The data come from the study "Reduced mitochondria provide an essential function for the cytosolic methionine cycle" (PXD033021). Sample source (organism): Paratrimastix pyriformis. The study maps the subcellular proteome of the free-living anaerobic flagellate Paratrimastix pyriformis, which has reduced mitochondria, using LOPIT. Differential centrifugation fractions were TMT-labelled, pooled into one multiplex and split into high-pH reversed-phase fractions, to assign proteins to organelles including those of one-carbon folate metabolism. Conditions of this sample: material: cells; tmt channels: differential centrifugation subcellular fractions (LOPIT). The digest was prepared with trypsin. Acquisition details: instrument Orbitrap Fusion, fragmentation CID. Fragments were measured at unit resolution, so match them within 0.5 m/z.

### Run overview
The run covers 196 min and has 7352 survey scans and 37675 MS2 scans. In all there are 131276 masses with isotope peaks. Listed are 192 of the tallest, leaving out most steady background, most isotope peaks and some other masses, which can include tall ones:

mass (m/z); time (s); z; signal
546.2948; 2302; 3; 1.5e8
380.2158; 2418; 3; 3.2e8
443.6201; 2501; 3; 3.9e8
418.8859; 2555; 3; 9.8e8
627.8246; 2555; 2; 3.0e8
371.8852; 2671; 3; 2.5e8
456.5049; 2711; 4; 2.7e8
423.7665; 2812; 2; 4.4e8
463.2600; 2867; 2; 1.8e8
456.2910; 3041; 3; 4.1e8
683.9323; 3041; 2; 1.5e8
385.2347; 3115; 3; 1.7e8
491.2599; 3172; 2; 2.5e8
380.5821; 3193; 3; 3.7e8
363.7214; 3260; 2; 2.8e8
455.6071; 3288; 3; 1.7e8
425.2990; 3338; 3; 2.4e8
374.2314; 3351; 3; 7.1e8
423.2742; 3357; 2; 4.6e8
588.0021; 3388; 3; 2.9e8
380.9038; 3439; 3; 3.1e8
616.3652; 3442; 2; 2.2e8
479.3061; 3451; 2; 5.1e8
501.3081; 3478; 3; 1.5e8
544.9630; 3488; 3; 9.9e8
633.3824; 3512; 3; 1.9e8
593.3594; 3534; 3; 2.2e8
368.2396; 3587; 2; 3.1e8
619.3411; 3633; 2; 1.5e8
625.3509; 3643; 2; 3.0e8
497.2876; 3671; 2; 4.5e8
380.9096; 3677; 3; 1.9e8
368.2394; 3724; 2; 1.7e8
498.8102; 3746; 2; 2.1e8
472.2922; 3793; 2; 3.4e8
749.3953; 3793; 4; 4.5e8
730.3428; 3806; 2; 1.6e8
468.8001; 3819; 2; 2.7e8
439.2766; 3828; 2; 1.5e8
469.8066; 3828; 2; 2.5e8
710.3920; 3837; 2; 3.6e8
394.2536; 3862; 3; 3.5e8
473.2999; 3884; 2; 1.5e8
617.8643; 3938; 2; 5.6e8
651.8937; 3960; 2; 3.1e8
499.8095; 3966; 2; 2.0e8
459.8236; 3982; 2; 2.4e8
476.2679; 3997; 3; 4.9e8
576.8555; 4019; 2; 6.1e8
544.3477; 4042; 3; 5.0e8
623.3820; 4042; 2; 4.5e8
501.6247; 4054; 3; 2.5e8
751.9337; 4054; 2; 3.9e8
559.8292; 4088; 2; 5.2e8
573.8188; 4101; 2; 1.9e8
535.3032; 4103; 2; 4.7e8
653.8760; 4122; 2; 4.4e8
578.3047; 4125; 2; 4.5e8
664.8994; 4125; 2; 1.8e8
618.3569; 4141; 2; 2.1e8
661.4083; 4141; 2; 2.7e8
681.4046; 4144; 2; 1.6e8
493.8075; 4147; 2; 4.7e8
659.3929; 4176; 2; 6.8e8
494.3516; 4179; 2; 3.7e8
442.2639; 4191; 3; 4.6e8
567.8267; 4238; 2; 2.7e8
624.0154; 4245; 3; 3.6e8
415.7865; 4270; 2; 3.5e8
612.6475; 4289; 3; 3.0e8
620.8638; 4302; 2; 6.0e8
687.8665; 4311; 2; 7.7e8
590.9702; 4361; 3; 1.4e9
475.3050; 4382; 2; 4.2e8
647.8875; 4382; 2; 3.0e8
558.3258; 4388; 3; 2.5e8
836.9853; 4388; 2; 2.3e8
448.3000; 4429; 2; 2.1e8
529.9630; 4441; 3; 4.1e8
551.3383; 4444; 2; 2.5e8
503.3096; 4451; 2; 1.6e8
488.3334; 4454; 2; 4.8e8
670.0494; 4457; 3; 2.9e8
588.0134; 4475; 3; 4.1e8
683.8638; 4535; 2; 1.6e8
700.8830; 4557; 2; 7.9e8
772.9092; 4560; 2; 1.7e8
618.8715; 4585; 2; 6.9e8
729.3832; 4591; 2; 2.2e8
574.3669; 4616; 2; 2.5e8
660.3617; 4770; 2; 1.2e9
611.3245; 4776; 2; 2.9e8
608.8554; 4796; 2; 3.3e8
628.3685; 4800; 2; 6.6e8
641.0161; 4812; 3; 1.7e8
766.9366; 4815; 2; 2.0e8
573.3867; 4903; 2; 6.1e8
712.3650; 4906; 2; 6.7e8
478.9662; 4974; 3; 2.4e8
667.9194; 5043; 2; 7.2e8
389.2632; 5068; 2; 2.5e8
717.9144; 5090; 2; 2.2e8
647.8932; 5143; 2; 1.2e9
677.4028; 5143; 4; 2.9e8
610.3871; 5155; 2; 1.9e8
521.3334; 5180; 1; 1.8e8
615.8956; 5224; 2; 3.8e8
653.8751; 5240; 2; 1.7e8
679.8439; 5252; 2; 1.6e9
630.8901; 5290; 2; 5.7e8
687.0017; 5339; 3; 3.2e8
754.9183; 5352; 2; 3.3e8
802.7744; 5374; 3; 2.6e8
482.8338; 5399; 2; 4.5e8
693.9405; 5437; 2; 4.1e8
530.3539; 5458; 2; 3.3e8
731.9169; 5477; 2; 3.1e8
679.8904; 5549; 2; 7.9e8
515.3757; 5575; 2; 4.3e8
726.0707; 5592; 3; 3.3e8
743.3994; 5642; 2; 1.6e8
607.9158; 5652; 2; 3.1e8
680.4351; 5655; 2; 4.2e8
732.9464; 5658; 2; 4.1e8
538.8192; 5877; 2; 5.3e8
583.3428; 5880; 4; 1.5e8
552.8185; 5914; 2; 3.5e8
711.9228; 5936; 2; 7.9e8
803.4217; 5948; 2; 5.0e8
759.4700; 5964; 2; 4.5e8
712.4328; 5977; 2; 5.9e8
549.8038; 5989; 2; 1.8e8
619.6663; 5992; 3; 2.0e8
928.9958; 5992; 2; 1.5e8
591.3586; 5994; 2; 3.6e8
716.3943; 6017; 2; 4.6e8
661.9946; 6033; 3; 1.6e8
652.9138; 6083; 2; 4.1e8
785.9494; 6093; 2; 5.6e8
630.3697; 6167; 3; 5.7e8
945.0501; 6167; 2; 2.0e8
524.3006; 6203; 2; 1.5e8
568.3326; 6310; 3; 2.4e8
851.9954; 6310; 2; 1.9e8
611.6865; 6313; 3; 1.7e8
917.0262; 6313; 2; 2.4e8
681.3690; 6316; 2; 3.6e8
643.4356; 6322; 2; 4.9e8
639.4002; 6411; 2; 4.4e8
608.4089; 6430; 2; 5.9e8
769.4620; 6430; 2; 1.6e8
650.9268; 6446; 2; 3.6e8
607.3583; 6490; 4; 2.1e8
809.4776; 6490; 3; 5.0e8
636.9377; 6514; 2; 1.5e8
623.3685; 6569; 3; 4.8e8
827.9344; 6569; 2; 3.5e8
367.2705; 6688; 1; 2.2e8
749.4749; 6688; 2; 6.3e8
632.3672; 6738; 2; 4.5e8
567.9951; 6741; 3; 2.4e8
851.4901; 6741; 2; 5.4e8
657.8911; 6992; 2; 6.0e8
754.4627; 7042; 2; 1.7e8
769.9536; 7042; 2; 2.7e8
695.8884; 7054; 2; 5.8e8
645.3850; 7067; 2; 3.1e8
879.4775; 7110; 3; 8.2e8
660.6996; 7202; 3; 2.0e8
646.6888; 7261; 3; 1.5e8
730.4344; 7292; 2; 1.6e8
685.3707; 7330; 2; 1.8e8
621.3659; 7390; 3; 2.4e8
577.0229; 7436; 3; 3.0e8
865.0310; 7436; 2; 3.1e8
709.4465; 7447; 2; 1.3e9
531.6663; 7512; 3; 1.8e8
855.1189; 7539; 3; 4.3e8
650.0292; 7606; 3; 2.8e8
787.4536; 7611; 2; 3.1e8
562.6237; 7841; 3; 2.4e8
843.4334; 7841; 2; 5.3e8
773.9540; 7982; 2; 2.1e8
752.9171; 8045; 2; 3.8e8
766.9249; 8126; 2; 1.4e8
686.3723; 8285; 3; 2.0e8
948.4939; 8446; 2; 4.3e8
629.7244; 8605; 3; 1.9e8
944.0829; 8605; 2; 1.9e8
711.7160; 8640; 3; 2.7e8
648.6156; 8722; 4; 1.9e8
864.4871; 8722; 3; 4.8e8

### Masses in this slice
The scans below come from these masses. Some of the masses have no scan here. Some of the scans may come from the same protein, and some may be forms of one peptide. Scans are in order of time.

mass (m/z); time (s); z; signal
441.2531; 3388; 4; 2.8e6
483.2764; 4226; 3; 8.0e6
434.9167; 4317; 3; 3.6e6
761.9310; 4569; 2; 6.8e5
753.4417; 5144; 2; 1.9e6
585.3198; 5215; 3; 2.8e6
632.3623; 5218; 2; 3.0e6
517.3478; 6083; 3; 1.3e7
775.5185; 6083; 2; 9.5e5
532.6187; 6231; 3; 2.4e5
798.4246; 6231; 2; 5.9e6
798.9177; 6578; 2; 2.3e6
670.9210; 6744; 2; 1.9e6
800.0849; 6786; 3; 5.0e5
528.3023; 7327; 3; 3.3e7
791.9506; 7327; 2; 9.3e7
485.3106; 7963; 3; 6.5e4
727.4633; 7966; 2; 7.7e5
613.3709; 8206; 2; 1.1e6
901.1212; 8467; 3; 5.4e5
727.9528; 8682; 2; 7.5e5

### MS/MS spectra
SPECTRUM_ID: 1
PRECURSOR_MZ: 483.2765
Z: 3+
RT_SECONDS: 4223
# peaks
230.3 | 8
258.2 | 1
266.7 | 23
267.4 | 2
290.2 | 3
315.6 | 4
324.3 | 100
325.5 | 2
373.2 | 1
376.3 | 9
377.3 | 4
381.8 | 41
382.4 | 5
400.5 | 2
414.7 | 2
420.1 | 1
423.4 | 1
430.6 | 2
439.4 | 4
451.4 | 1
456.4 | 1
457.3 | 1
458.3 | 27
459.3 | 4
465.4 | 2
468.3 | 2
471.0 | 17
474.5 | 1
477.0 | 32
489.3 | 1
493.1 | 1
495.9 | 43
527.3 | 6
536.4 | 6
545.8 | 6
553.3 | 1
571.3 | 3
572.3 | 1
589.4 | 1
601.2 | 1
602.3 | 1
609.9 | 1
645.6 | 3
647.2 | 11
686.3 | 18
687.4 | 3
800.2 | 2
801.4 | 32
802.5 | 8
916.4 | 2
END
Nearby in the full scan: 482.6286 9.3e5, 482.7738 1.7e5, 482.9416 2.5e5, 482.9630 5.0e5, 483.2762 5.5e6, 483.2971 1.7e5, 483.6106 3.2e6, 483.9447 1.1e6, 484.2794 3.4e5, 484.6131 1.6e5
Candidates, best first:
1) [+229.1629]-LDIN[+0.9840]DDRK[+229.1629] | 0.99
Source protein: 40S ribosomal protein S4 (PAPYR_1724, A0ABQ8UVP0)
Peak annotations: y1 +K[+229.1629] (376.3); y2²⁺ +R (266.7); y3 +D (647.2); y3²⁺ (324.3); y4²⁺ +D (381.8); y5²⁺ +N[+0.9840] (439.4); y6²⁺ +I (495.9); b2 +[+229.1629]-LD (458.3); b3 +I (571.3); b4 +N[+0.9840] (686.3); b5 +D (801.4); prec-H2O³⁺ (477.0); b2 iso1 (459.3); b3 iso1 (572.3); b4 iso1 (687.4); b5 iso1 (802.5)

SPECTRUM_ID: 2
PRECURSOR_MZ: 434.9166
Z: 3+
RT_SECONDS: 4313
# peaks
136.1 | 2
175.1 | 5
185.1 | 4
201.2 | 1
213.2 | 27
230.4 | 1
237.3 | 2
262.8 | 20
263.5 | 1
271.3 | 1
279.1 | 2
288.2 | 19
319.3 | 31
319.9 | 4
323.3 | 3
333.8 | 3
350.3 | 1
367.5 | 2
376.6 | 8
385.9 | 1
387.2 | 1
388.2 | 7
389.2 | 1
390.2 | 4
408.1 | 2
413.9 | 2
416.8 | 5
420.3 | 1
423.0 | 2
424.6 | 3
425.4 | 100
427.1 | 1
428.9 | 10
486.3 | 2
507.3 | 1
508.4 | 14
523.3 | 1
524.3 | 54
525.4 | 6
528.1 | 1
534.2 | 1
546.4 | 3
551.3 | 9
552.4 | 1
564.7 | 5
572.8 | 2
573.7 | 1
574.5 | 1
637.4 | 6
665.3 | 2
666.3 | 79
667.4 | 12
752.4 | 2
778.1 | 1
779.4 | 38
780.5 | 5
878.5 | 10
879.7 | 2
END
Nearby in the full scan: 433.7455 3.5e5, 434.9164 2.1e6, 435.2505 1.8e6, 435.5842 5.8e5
Candidates, best first:
1) [+229.1629]-GTYDIVHIR | 0.99
Source protein: 40S ribosomal protein S4 (PAPYR_1724, A0ABQ8UVP0)
Peak annotations: y1 +R (175.1); y2 +I (288.2); y3 +H (425.4); y4 +V (524.3); y4²⁺ (262.8); y5 +I (637.4); y5²⁺ (319.3); y6 +D (752.4); y6²⁺ (376.6); b2 +[+229.1629]-GT (388.2); b3 +Y (551.3); b4 +D (666.3); b5 +I (779.4); b5²⁺ (390.2); b6 +V (878.5); b7²⁺ +H (508.4); b8²⁺ +I (564.7); y3²⁺ or y5³⁺ (213.2); prec-H2O³⁺ (428.9); b2 iso1 (389.2); y4 iso1 (525.4); b3 iso1 (552.4); b4 iso1 (667.4); b5 iso1 (780.5)

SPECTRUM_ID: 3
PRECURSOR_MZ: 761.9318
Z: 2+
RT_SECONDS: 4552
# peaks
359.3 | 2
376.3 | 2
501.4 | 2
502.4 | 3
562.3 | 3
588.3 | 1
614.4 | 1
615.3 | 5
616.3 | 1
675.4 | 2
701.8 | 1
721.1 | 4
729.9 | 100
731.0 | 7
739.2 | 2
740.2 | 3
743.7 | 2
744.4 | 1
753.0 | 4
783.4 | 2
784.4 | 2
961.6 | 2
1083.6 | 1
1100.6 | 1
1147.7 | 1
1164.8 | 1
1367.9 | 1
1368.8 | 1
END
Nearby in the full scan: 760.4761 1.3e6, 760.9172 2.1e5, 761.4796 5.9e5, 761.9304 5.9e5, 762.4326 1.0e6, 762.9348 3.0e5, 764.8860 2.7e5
Candidates, best first:
1) [+229.1629]-ETQM[+15.9949]ILGQ[+0.9840]K[+229.1629] | 0.80
2) something unlisted | 0.20
Source protein: 40S ribosomal protein S4 (PAPYR_1724, A0ABQ8UVP0), if the peptide is right
Peak annotations: y1 +K[+229.1629] (376.3); y3 +GQ[+0.9840] (562.3); b6 (961.6); prec-H2O²⁺ (753.0)

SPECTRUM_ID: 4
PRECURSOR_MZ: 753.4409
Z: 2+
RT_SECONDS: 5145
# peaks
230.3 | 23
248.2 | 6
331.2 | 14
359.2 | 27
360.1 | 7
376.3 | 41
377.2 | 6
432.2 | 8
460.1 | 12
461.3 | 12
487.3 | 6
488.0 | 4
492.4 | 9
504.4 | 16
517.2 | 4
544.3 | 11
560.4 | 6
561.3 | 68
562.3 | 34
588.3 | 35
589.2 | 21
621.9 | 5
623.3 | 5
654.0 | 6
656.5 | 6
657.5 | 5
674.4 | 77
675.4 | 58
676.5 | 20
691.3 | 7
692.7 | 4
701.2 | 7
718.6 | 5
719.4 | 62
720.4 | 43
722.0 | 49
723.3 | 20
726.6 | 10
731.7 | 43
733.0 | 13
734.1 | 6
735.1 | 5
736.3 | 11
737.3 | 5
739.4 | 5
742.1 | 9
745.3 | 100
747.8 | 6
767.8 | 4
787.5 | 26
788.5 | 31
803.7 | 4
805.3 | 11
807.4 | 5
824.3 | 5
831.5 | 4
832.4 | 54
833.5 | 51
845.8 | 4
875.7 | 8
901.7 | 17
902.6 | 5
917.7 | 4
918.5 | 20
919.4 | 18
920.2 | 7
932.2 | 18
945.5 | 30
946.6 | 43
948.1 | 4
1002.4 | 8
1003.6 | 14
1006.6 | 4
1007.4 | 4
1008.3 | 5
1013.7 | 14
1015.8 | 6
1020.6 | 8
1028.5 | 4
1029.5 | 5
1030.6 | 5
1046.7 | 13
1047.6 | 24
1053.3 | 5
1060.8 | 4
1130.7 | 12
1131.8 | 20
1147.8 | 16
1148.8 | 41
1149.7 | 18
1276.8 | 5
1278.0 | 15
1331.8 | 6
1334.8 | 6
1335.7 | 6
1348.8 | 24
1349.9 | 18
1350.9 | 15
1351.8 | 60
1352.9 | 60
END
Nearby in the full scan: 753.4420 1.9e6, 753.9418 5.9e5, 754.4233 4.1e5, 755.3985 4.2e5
Candidates, best first:
1) [+229.1629]-ETQMILGQK[+229.1629] | 0.99
Source protein: 40S ribosomal protein S4 (PAPYR_1724, A0ABQ8UVP0)
Peak annotations: y1 +K[+229.1629] (376.3); y2 +Q (504.4); y3 +G (561.3); y4 +L (674.4); y5 +I (787.5); y6 +M (918.5); y7 +Q (1046.7); y8 +T (1147.8); b1 +[+229.1629]-E (359.2); b2 +T (460.1); b3 +Q (588.3); b4 +M (719.4); b5 +I (832.4); b6 +L (945.5); b7 +G (1002.4); y2-NH3 (487.3); y3-NH3 (544.3); y7-NH3 (1029.5); a1 (331.2); a2 (432.2); a3 (560.4); b8 or y8-NH3 (1130.7); b1 iso1 (360.1); y1 iso1 (377.2); y3 iso1 (562.3)

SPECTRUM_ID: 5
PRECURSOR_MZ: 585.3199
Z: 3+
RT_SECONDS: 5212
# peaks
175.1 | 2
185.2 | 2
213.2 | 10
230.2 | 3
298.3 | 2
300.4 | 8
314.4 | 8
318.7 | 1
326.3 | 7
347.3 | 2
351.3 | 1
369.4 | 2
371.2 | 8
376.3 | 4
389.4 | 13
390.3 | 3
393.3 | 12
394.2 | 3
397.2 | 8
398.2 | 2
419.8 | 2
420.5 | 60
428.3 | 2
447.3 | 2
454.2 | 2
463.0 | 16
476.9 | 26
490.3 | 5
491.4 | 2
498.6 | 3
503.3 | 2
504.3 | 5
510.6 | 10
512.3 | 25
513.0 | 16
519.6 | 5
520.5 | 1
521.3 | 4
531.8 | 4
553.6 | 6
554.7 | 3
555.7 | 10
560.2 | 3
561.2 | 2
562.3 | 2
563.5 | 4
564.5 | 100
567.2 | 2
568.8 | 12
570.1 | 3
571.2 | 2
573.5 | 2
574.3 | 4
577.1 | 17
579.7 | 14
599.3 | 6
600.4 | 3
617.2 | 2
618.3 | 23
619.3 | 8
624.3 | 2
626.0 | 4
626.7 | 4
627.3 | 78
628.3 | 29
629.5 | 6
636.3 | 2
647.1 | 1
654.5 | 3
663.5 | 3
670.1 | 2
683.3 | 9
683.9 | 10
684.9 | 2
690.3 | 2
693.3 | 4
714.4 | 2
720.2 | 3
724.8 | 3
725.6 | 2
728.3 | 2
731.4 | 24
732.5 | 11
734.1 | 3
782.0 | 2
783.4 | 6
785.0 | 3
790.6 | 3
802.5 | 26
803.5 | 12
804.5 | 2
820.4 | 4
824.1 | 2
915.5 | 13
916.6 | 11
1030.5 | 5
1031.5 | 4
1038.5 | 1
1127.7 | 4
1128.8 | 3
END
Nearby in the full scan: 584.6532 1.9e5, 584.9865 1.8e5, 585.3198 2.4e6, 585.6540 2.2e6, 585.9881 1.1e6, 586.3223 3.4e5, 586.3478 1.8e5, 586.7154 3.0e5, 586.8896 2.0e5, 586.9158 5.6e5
Candidates, best first:
1) [+229.1629]-YPHPDIAINDTIR | 0.99
Source protein: 40S ribosomal protein S4 (PAPYR_1724, A0ABQ8UVP0)
Peak annotations: y1 +R (175.1); y3 +TI (389.4); y4 +D (504.3); y5 +N (618.3); y6 +I (731.4); y7 +A (802.5); y8 +I (915.5); y9 +D (1030.5); y10 +P (1127.7); y10²⁺ (564.5); b1 +[+229.1629]-Y (393.3); b2 +P (490.3); b3 +H (627.3); b3²⁺ (314.4); b5²⁺ +PD (420.5); b6²⁺ +I (476.9); b7²⁺ +A (512.3); b8²⁺ +I (568.8); b9²⁺ +N (626.0); b10²⁺ +D (683.3); b11²⁺ +T (734.1); b12²⁺ +I (790.6); y3-H2O (371.2); a3 (599.3); prec-H2O³⁺ (579.7); y3 iso1 (390.3); b1 iso1 (394.2); b2 iso1 (491.4); y5 iso1 (619.3); b3 iso1 (628.3); y6 iso1 (732.5); y7 iso1 (803.5); y10 iso1 (1128.8)

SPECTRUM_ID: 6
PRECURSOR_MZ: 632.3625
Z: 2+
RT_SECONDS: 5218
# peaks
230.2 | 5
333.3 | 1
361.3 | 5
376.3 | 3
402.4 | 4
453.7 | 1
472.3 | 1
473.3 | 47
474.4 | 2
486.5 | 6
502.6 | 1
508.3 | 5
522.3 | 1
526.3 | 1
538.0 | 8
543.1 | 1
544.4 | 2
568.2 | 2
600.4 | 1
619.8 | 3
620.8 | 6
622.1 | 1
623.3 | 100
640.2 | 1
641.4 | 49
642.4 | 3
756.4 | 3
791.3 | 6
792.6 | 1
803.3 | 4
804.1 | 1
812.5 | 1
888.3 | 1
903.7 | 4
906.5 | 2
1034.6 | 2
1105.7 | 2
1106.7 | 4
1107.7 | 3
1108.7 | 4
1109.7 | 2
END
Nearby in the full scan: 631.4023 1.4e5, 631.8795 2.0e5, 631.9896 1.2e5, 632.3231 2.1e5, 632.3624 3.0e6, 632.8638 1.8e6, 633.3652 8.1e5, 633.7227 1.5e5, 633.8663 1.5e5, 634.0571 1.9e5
Candidates, best first:
1) [+229.1629]-MFDPAPK[+229.1629] | 0.99
Source protein: RBR-type E3 ubiquitin transferase (PAPYR_625, A0ABQ8V0M3)
Peak annotations: y1 +K[+229.1629] (376.3); y2 +P (473.3); y3 +A (544.4); y4 +P (641.4); y5 +D (756.4); b1 +[+229.1629]-M (361.3); b2 +F (508.3); b5 +DPA (791.3); y2 iso1 (474.4); y4 iso1 (642.4)

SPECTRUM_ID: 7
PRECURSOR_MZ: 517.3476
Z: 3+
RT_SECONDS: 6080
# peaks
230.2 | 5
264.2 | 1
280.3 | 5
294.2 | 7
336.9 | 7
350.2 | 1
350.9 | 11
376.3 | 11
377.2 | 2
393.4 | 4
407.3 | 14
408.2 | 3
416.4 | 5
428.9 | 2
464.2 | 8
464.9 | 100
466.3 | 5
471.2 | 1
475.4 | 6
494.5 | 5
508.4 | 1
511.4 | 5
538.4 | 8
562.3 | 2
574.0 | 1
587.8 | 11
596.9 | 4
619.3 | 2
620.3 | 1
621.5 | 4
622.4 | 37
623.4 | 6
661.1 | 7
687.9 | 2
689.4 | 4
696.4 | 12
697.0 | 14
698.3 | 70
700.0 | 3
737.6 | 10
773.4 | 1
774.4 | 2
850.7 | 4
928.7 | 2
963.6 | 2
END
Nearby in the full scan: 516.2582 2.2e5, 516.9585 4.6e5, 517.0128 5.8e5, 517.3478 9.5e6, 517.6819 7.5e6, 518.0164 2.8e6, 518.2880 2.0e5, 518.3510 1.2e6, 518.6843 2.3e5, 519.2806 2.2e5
Candidates, best first:
1) [+229.1629]-K[+229.1629]ILDFVK[+229.1629] | 0.99
Source protein: 40S ribosomal protein S4 (PAPYR_1724, A0ABQ8UVP0)
Peak annotations: y1 +K[+229.1629] (376.3); y2 +V (475.4); y3 +F (622.4); y4 +D (737.6); b1²⁺ +[+229.1629]-K[+229.1629] (294.2); b2²⁺ +I (350.9); b3²⁺ +L (407.3); b4 +D (928.7); b4²⁺ (464.9); b5²⁺ +F (538.4); b6²⁺ +V (587.8); prec-H2O³⁺ (511.4); y1 iso1 (377.2); y3 iso1 (623.4)

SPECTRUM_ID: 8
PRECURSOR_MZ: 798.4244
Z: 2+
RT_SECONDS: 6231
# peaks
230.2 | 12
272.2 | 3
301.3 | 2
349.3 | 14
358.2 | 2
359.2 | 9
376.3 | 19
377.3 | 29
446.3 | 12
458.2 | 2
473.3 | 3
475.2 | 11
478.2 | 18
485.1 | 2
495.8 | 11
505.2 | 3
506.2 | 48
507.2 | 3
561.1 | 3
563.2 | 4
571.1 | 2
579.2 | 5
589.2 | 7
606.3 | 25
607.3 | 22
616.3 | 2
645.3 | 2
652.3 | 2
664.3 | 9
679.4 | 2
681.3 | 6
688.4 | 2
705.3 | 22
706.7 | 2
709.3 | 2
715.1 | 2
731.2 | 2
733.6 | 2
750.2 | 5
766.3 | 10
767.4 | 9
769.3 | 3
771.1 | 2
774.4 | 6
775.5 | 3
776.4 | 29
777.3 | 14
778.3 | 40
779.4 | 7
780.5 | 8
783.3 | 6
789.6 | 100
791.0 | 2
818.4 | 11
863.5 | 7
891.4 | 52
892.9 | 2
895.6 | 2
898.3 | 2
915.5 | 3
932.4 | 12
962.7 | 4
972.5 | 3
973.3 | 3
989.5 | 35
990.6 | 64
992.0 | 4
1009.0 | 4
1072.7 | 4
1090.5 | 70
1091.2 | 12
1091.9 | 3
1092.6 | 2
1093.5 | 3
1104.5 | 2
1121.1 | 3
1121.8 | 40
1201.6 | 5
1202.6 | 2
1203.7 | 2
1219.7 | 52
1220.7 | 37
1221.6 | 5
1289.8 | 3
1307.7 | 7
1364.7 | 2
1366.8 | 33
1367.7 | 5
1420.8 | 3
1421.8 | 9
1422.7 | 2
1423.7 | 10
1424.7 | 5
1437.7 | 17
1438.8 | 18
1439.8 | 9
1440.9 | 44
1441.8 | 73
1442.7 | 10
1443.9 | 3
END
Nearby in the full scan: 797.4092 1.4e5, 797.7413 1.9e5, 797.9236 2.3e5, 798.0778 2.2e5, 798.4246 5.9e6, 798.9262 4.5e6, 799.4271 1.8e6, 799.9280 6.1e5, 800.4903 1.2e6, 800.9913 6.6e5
Candidates, best first:
1) [+229.1629]-FETGNLVMVSGGR | 0.99
Source protein: 40S ribosomal protein S4 (PAPYR_1724, A0ABQ8UVP0)
Peak annotations: y4 (376.3); y5 +V (475.2); y6 +M (606.3); y7 +V (705.3); y8 +L (818.4); y9 +N (932.4); y10 +G (989.5); y11 +T (1090.5); y12 +E (1219.7); b1 +[+229.1629]-F (377.3); b2 +E (506.2); b4 +TG (664.3); b5 +N (778.3); b6 +L (891.4); b7 +V (990.6); b8 +M (1121.8); b10 +VS (1307.7); b11 +G (1364.7); b12 +G (1421.8); y3-NH3 (272.2); y4-H2O (358.2); y4-NH3 (359.2); y9-NH3 (915.5); y11-H2O (1072.7); y12-H2O (1201.6); b9-NH3 (1203.7); b10-H2O (1289.8); a1 (349.3); a2 (478.2); a3 (579.2); a6 (863.5); a7 (962.7); prec-H2O²⁺ (789.6); b2 iso1 (507.2); b5 iso1 (779.4); b12 iso1 (1422.7)

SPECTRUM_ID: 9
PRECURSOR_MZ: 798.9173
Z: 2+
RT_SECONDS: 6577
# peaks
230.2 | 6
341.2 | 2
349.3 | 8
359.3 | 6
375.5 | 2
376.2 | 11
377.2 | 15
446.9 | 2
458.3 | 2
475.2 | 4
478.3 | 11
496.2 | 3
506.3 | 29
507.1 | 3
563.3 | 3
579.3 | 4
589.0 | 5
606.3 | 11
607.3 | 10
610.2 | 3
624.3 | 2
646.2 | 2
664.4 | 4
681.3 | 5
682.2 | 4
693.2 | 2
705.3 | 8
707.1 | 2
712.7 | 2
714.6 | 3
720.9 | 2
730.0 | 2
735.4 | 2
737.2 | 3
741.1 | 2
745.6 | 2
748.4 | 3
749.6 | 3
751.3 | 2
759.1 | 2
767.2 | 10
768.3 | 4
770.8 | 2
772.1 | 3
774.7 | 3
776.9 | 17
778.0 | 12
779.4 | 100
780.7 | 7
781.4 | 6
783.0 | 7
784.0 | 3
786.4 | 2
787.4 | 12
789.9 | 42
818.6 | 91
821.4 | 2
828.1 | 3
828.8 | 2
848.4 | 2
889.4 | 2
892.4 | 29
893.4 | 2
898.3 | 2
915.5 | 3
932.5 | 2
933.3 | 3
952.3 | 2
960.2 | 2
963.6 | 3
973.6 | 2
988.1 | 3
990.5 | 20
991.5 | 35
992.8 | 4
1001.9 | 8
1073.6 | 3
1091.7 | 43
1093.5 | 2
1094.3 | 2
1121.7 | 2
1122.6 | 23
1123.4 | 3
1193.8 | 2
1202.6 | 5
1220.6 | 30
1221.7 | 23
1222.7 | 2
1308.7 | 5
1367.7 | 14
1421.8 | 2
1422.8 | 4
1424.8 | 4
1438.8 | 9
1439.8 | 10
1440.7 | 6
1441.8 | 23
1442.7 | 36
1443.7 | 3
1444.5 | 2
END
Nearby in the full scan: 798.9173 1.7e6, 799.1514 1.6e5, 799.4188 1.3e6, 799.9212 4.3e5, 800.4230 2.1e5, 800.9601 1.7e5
Relative to scan 8, this peptide measures about 0.99 Da heavier. The peaks in common include that scan's b1, b2, b4, y4, y5, y6, y7 and y8.
Candidates, best first:
1) [+229.1629]-FETGN[+0.9840]LVMVSGGR | 0.99
Source protein: 40S ribosomal protein S4 (PAPYR_1724, A0ABQ8UVP0)
Peak annotations: y4 (376.2); y5 +V (475.2); y6 +M (606.3); y7 +V (705.3); y8 +L (818.6); y10 +GN[+0.9840] (990.5); y11 +T (1091.7); y12 +E (1220.6); b1 +[+229.1629]-F (377.2); b2 +E (506.3); b4 +TG (664.4); b5 +N[+0.9840] (779.4); b6 +L (892.4); b7 +V (991.5); b8 +M (1122.6); b9 +V (1221.7); b10 +S (1308.7); b12 +GG (1422.8); y4-NH3 (359.3); y9-H2O (915.5); y11-H2O (1073.6); y12-H2O (1202.6); a1 (349.3); a2 (478.3); a3 (579.3); a7 (963.6); prec-H2O²⁺ (789.9); b2 iso1 (507.1); b6 iso1 (893.4); b8 iso1 (1123.4); b9 iso1 (1222.7)

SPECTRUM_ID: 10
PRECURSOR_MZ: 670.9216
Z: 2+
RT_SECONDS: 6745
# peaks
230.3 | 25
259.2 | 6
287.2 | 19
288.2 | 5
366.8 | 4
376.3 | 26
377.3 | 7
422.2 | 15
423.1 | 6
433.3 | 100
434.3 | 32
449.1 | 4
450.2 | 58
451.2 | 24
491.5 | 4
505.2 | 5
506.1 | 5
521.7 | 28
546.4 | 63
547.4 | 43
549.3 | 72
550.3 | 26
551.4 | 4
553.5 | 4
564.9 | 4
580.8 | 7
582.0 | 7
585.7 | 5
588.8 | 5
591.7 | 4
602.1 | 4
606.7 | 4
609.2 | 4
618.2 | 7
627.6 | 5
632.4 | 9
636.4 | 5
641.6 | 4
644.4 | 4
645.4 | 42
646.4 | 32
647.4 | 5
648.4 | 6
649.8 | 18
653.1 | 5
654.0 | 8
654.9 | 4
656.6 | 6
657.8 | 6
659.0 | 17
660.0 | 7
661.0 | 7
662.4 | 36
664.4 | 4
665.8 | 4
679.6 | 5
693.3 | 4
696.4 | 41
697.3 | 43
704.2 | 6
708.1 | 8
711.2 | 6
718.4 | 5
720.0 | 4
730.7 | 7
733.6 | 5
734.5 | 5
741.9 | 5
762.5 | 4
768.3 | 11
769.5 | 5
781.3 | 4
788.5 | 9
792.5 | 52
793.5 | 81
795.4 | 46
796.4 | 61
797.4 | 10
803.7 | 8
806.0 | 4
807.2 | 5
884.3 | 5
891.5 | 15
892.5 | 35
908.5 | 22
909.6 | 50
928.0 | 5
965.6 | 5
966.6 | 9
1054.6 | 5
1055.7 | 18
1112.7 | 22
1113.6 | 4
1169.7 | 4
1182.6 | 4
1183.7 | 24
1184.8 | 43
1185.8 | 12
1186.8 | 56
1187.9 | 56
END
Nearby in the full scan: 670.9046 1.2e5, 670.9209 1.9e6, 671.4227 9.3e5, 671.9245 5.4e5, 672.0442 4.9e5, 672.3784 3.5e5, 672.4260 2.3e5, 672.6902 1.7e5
Candidates, best first:
1) [+229.1629]-GYVFVIGK[+229.1629] | 0.99
Source protein: 40S ribosomal protein S4 (PAPYR_1724, A0ABQ8UVP0)
Peak annotations: y1 +K[+229.1629] (376.3); y2 +G (433.3); y3 +I (546.4); y4 +V (645.4); y5 +F (792.5); y6 +V (891.5); y7 +Y (1054.6); b1 +[+229.1629]-G (287.2); b2 +Y (450.2); b3 +V (549.3); b4 +F (696.4); b5 +V (795.4); b6 +I (908.5); b7 +G (965.6); a1 (259.2); a2 (422.2); y1 iso1 (377.3); y2 iso1 (434.3); b2 iso1 (451.2); b3 iso1 (550.3)

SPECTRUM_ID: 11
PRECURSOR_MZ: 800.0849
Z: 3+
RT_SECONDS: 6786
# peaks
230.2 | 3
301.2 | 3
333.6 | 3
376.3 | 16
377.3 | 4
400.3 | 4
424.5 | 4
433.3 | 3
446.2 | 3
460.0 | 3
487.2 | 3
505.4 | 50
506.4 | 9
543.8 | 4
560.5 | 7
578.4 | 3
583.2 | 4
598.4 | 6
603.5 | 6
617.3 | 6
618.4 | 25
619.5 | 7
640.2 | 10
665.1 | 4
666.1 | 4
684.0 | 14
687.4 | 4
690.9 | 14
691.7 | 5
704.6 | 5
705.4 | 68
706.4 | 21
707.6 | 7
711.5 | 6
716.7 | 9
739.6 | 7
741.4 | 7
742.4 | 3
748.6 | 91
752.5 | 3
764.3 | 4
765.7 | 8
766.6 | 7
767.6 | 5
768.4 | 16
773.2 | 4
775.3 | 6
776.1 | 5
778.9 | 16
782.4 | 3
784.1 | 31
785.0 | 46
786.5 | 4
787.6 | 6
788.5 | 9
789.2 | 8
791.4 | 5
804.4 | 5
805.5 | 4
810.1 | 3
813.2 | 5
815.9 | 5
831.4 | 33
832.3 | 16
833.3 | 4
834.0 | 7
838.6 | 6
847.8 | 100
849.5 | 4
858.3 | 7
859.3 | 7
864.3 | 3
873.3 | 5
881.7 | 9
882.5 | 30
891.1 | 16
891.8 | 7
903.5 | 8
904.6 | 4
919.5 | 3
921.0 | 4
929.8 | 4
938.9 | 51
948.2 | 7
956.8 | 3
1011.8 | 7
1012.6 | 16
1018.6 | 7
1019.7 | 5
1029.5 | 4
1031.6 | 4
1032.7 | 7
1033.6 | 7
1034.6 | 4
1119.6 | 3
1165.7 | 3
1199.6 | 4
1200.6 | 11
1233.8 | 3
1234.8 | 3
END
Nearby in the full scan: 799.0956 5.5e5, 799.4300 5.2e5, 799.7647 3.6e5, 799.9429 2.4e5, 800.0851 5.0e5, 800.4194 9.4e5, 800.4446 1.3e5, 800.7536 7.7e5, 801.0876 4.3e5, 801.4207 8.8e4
Candidates, best first:
1) [+229.1629]-TDHTFPTGFM[+15.9949]DVVSIEK[+229.1629] | 0.99
Source protein: 40S ribosomal protein S4 (PAPYR_1724, A0ABQ8UVP0)
Peak annotations: y1 +K[+229.1629] (376.3); y2 +E (505.4); y3 +I (618.4); y4 +S (705.4); y5 +V (804.4); y6 +V (903.5); y7 +D (1018.6); y12²⁺ (784.1); b2 +[+229.1629]-TD (446.2); b3 +H (583.2); b5 +TF (831.4); b7 +PT (1029.5); b8²⁺ +G (543.8); b9²⁺ +F (617.3); b10²⁺ +M[+15.9949] (690.9); b11²⁺ +D (748.6); b13²⁺ +VV (847.8); b14²⁺ +S (891.1); y2-H2O (487.2); y4-H2O (687.4); y5-H2O (786.5); y1 iso1 (377.3); y2 iso1 (506.4); y3 iso1 (619.5); y4 iso1 (706.4); b5 iso1 (832.3); y6 iso1 (904.6); y7 iso1 (1019.7)

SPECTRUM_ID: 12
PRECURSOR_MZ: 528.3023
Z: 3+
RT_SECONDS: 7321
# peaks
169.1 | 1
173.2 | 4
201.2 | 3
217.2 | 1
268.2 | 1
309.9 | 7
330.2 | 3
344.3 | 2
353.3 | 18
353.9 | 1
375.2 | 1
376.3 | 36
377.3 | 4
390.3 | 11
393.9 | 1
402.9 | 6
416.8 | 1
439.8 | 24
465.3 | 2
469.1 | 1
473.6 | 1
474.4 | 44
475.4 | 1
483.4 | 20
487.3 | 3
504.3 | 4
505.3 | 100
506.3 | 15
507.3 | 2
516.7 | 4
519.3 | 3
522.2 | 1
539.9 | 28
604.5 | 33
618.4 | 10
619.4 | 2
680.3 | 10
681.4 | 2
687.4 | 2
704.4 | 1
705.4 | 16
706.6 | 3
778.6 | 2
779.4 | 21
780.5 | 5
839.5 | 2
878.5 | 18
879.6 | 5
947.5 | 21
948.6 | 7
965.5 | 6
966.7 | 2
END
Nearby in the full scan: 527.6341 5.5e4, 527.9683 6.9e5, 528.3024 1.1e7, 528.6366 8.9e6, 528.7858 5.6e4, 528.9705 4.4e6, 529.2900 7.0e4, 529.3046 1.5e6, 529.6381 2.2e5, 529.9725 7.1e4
Relative to scan 11, the neutral mass is about 815.35 Da lighter. Recurring here: that scan's y1, y2, y3 and y4. Moved by the same mass, divided by the ion's charge: that scan's b13²⁺ to 439.8 (b6²⁺ here), b14²⁺ to 483.4 (b7²⁺ here).
Candidates, best first:
1) [+229.1629]-GFMDVVSIEK[+229.1629] | 0.99
Source protein: 40S ribosomal protein S4 (PAPYR_1724, A0ABQ8UVP0)
Peak annotations: y1 +K[+229.1629] (376.3); y2 +E (505.3); y3 +I (618.4); y3²⁺ (309.9); y4 +S (705.4); y4²⁺ (353.3); y5²⁺ +V (402.9); b4 (680.3); b5 +V (779.4); b5²⁺ (390.3); b6 +V (878.5); b6²⁺ (439.8); b7 +S (965.5); b7²⁺ (483.4); b8²⁺ +I (539.9); b9²⁺ +E (604.5); y2-H2O (487.3); y4-H2O (687.4); b7-H2O (947.5); b7-H2O²⁺ (474.4); y1 iso1 (377.3); y2 iso1 (506.3); y3 iso1 (619.4); b4 iso1 (681.4); y4 iso1 (706.6); b5 iso1 (780.5); b6 iso1 (879.6); b7-H2O iso1 (948.6); b7 iso1 (966.7)

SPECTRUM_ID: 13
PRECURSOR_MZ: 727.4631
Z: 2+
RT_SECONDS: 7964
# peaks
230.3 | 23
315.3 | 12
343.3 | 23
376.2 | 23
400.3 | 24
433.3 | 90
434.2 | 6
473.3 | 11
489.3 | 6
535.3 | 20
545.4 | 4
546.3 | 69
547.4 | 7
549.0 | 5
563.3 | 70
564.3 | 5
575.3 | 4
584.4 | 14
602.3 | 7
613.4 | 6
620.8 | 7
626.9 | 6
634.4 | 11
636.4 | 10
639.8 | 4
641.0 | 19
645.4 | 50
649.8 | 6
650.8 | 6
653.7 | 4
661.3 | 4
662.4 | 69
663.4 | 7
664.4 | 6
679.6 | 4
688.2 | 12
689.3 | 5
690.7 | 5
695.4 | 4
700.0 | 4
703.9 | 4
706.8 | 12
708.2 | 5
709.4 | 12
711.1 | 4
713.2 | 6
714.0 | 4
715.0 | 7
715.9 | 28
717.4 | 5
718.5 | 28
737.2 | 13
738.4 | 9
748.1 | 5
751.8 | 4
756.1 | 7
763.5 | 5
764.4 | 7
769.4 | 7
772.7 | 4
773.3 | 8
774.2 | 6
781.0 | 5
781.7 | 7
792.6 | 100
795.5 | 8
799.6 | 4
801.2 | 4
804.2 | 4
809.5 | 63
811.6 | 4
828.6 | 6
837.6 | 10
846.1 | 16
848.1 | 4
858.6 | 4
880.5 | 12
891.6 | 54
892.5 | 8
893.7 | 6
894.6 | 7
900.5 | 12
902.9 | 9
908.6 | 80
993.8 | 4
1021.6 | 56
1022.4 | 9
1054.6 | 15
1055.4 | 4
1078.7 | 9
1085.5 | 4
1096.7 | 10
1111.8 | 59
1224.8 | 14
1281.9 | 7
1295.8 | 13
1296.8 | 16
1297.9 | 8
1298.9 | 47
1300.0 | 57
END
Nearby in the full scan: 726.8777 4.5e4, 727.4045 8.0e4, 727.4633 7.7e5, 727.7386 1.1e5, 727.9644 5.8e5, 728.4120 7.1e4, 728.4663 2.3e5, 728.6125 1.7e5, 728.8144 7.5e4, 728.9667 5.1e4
Relative to scan 10, the neutral mass is about 113.08 Da heavier. Recurring here: scan 10's y1, y2, y3, y4, y5, y6 and y7. Shifted by that mass: that scan's b1 to 400.3 (b2 here), b2 to 563.3 (b3 here), b3 to 662.4 (b4 here), b4 to 809.5 (b5 here), b5 to 908.6 (b6 here).
Candidates, best first:
1) [+229.1629]-LGYVFVIGK[+229.1629] | 0.99
Source protein: 40S ribosomal protein S4 (PAPYR_1724, A0ABQ8UVP0)
Peak annotations: y1 +K[+229.1629] (376.2); y2 +G (433.3); y3 +I (546.3); y4 +V (645.4); y5 +F (792.6); y6 +V (891.6); y7 +Y (1054.6); y8 +G (1111.8); b1 +[+229.1629]-L (343.3); b2 +G (400.3); b3 +Y (563.3); b4 +V (662.4); b5 +F (809.5); b6 +V (908.6); b7 +I (1021.6); b8 +G (1078.7); b3-H2O (545.4); a1 (315.3); a3 (535.3); a4 (634.4); a6 (880.5); prec-H2O²⁺ (718.5); y2 iso1 (434.2); y3 iso1 (547.4); b3 iso1 (564.3); b4 iso1 (663.4); y6 iso1 (892.5); b7 iso1 (1022.4); y7 iso1 (1055.4)

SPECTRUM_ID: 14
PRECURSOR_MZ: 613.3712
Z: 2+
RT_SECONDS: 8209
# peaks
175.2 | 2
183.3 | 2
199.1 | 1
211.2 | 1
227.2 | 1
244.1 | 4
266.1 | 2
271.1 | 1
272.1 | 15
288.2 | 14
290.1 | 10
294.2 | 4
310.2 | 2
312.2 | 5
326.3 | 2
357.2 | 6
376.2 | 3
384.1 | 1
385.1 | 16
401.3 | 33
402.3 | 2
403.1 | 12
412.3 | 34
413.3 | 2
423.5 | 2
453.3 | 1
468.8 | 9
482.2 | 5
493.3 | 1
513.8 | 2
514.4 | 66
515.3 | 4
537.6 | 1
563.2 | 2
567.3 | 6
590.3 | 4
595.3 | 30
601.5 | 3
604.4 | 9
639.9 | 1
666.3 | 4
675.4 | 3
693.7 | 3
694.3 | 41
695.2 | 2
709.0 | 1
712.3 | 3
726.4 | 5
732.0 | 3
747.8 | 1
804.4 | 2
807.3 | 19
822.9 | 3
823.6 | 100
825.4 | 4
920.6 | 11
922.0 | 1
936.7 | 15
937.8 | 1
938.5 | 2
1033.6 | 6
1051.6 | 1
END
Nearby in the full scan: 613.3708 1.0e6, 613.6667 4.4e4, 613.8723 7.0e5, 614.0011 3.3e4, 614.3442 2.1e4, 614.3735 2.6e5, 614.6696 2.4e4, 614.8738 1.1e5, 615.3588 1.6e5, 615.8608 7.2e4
Candidates, best first:
1) EC[+57.0215]LPLVLLIR | 0.99
Source protein: 40S ribosomal protein S4 (PAPYR_1724, A0ABQ8UVP0)
Peak annotations: y2 +IR (288.2); y3 +L (401.3); y4 +L (514.4); y6 +LV (726.4); y7 +P (823.6); y7²⁺ (412.3); y8 +L (936.7); y8²⁺ (468.8); b2 +EC[+57.0215] (290.1); b3 +L (403.1); b6 +PLV (712.3); b7 +L (825.4); b8 +L (938.5); b9 +I (1051.6); b2-H2O (272.1); b3-H2O (385.1); b4-H2O (482.2); b5-H2O (595.3); b6-H2O (694.3); b7-H2O (807.3); b8-H2O (920.6); b9-H2O (1033.6); prec-H2O²⁺ (604.4); y3 iso1 (402.3); y4 iso1 (515.3); b6-H2O iso1 (695.2); y8 iso1 (937.8)

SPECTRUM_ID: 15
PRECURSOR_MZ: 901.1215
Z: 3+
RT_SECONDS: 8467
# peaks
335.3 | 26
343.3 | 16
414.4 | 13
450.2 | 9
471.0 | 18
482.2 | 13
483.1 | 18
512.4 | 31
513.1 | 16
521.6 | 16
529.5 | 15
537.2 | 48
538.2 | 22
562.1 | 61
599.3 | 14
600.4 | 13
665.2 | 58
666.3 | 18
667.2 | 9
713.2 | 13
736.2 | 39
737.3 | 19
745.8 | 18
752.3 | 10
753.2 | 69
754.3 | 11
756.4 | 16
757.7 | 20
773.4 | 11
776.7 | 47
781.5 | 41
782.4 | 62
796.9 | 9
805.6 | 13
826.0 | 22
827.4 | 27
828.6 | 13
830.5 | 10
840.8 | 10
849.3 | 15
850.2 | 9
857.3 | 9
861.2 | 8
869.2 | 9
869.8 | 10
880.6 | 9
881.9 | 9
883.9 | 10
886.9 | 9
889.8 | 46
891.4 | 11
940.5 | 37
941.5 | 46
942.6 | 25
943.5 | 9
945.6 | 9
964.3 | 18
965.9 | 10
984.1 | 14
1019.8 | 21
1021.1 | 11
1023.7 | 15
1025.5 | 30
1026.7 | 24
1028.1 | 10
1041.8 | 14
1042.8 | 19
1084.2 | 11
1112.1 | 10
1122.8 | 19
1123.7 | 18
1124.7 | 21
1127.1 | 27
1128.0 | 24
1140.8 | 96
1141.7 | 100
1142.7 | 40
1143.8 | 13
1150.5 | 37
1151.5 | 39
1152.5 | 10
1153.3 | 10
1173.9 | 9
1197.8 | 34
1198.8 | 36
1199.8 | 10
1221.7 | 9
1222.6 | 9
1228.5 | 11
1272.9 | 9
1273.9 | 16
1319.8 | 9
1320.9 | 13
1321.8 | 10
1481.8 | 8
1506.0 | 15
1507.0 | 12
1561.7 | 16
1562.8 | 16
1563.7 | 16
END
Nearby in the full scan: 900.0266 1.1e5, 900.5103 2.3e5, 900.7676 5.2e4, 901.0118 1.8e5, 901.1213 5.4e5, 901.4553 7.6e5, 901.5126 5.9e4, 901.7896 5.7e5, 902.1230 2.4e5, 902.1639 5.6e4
Candidates, best first:
1) [+229.1629]-VGQLEAITVGPWAGEDLAQSDC[+57.0215]R | 0.99
Source protein: BRCT domain-containing protein (PAPYR_730, A0ABQ8UUB9)
Peak annotations: y2 +C[+57.0215]R (335.3); y3 +D (450.2); y4 +S (537.2); y5 +Q (665.2); y6 +A (736.2); y7 +L (849.3); y8 +D (964.3); y10 +GE (1150.5); y11 +A (1221.7); y13²⁺ +PW (753.2); y14 +G (1561.7); y14²⁺ (781.5); b5 (756.4); b6 +A (827.4); b7 +I (940.5); b8 +T (1041.8); b9 +V (1140.8); b10 +G (1197.8); b13²⁺ +PWA (776.7); b15²⁺ +GE (869.8); y4 iso1 (538.2); y5 iso1 (666.3); y6 iso1 (737.3); b6 iso1 (828.6); y7 iso1 (850.2); y14 iso1 (1562.8)

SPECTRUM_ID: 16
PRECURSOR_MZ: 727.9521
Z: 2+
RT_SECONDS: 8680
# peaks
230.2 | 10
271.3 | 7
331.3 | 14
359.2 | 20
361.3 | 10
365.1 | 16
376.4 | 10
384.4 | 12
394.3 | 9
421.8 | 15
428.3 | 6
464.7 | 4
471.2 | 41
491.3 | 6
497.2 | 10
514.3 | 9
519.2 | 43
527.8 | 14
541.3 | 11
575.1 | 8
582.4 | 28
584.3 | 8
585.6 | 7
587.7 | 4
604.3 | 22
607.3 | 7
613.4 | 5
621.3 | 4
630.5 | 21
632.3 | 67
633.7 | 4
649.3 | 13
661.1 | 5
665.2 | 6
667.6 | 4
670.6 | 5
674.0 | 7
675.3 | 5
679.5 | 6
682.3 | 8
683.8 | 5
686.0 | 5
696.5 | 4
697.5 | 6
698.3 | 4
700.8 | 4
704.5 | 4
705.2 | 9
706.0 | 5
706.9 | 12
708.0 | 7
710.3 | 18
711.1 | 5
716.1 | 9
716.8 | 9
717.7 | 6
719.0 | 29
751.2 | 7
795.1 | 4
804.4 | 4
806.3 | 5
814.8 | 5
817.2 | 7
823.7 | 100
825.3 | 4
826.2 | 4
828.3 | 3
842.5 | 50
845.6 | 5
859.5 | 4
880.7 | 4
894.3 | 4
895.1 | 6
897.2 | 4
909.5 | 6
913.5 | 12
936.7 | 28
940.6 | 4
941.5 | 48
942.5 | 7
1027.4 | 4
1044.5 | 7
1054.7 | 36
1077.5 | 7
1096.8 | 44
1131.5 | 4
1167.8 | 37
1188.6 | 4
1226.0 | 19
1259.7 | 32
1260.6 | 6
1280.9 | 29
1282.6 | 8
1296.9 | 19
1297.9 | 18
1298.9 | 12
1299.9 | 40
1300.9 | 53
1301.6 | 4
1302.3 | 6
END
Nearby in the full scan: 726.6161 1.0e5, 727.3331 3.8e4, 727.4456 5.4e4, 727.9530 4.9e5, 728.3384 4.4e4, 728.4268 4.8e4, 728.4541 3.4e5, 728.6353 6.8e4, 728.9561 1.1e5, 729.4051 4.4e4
Compared with scan 14, the neutral mass is about 229.16 Da heavier. Shared peaks include that scan's y4, y7 and y8. Shifted by that mass: that scan's b2 to 519.2, b3 to 632.3, b6 to 941.5, b7 to 1054.7, b8 to 1167.8.
Candidates, best first:
1) [+229.1629]-EC[+57.0215]LPLVLLIR | 0.99
Source protein: 40S ribosomal protein S4 (PAPYR_1724, A0ABQ8UVP0)
Peak annotations: y4 (514.3); y5 +V (613.4); y7 +PL (823.7); y8 +L (936.7); y9 +C[+57.0215] (1096.8); b1 +[+229.1629]-E (359.2); b2 +C[+57.0215] (519.2); b3 +L (632.3); b5 +PL (842.5); b6 +V (941.5); b7 +L (1054.7); b8 +L (1167.8); b9 +I (1280.9); y3-NH3 (384.4); a1 (331.3); a2 (491.3); a3 (604.3); a6 (913.5); prec-H2O²⁺ (719.0); b6 iso1 (942.5)

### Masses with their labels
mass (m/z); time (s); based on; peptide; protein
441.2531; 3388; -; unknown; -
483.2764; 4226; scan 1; [+229.1629]-LDIN[+0.9840]DDRK[+229.1629]; 40S ribosomal protein S4 (A0ABQ8UVP0)
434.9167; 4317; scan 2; [+229.1629]-GTYDIVHIR; 40S ribosomal protein S4 (A0ABQ8UVP0)
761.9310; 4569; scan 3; [+229.1629]-ETQM[+15.9949]ILGQ[+0.9840]K[+229.1629] (uncertain); 40S ribosomal protein S4 (A0ABQ8UVP0), if the peptide is right
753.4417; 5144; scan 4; [+229.1629]-ETQMILGQK[+229.1629]; 40S ribosomal protein S4 (A0ABQ8UVP0)
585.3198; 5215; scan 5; [+229.1629]-YPHPDIAINDTIR; 40S ribosomal protein S4 (A0ABQ8UVP0)
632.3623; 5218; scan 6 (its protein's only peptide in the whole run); [+229.1629]-MFDPAPK[+229.1629]; RBR-type E3 ubiquitin transferase (A0ABQ8V0M3) (rests on one peptide)
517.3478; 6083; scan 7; [+229.1629]-K[+229.1629]ILDFVK[+229.1629]; 40S ribosomal protein S4 (A0ABQ8UVP0)
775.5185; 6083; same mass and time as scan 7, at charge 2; [+229.1629]-K[+229.1629]ILDFVK[+229.1629]; 40S ribosomal protein S4 (A0ABQ8UVP0)
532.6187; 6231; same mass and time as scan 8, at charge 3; [+229.1629]-FETGNLVMVSGGR; 40S ribosomal protein S4 (A0ABQ8UVP0)
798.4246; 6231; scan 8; [+229.1629]-FETGNLVMVSGGR; 40S ribosomal protein S4 (A0ABQ8UVP0)
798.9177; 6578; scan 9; [+229.1629]-FETGN[+0.9840]LVMVSGGR; 40S ribosomal protein S4 (A0ABQ8UVP0)
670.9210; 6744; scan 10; [+229.1629]-GYVFVIGK[+229.1629]; 40S ribosomal protein S4 (A0ABQ8UVP0)
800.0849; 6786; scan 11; [+229.1629]-TDHTFPTGFM[+15.9949]DVVSIEK[+229.1629]; 40S ribosomal protein S4 (A0ABQ8UVP0)
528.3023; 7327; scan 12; [+229.1629]-GFMDVVSIEK[+229.1629]; 40S ribosomal protein S4 (A0ABQ8UVP0)
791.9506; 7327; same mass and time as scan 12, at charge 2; [+229.1629]-GFMDVVSIEK[+229.1629]; 40S ribosomal protein S4 (A0ABQ8UVP0)
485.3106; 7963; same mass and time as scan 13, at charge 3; [+229.1629]-LGYVFVIGK[+229.1629]; 40S ribosomal protein S4 (A0ABQ8UVP0)
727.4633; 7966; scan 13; [+229.1629]-LGYVFVIGK[+229.1629]; 40S ribosomal protein S4 (A0ABQ8UVP0)
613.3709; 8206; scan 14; EC[+57.0215]LPLVLLIR; 40S ribosomal protein S4 (A0ABQ8UVP0)
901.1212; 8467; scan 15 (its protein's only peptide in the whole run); [+229.1629]-VGQLEAITVGPWAGEDLAQSDC[+57.0215]R; BRCT domain-containing protein (A0ABQ8UUB9) (rests on one peptide)
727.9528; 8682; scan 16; [+229.1629]-EC[+57.0215]LPLVLLIR; 40S ribosomal protein S4 (A0ABQ8UVP0)

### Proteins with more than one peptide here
- Scans 1, 2, 4, 5, 7, 8, 9, 10, 11, 12, 13, 14 and 16: 11 peptides of 40S ribosomal protein S4 (PAPYR_1724, A0ABQ8UVP0). These scans cover residues 40-49, 60-68, 78-94, 149-161, 168-187, 203-211, 222-230 and 246-253 of its 273 residues. Scan 3 may belong here too.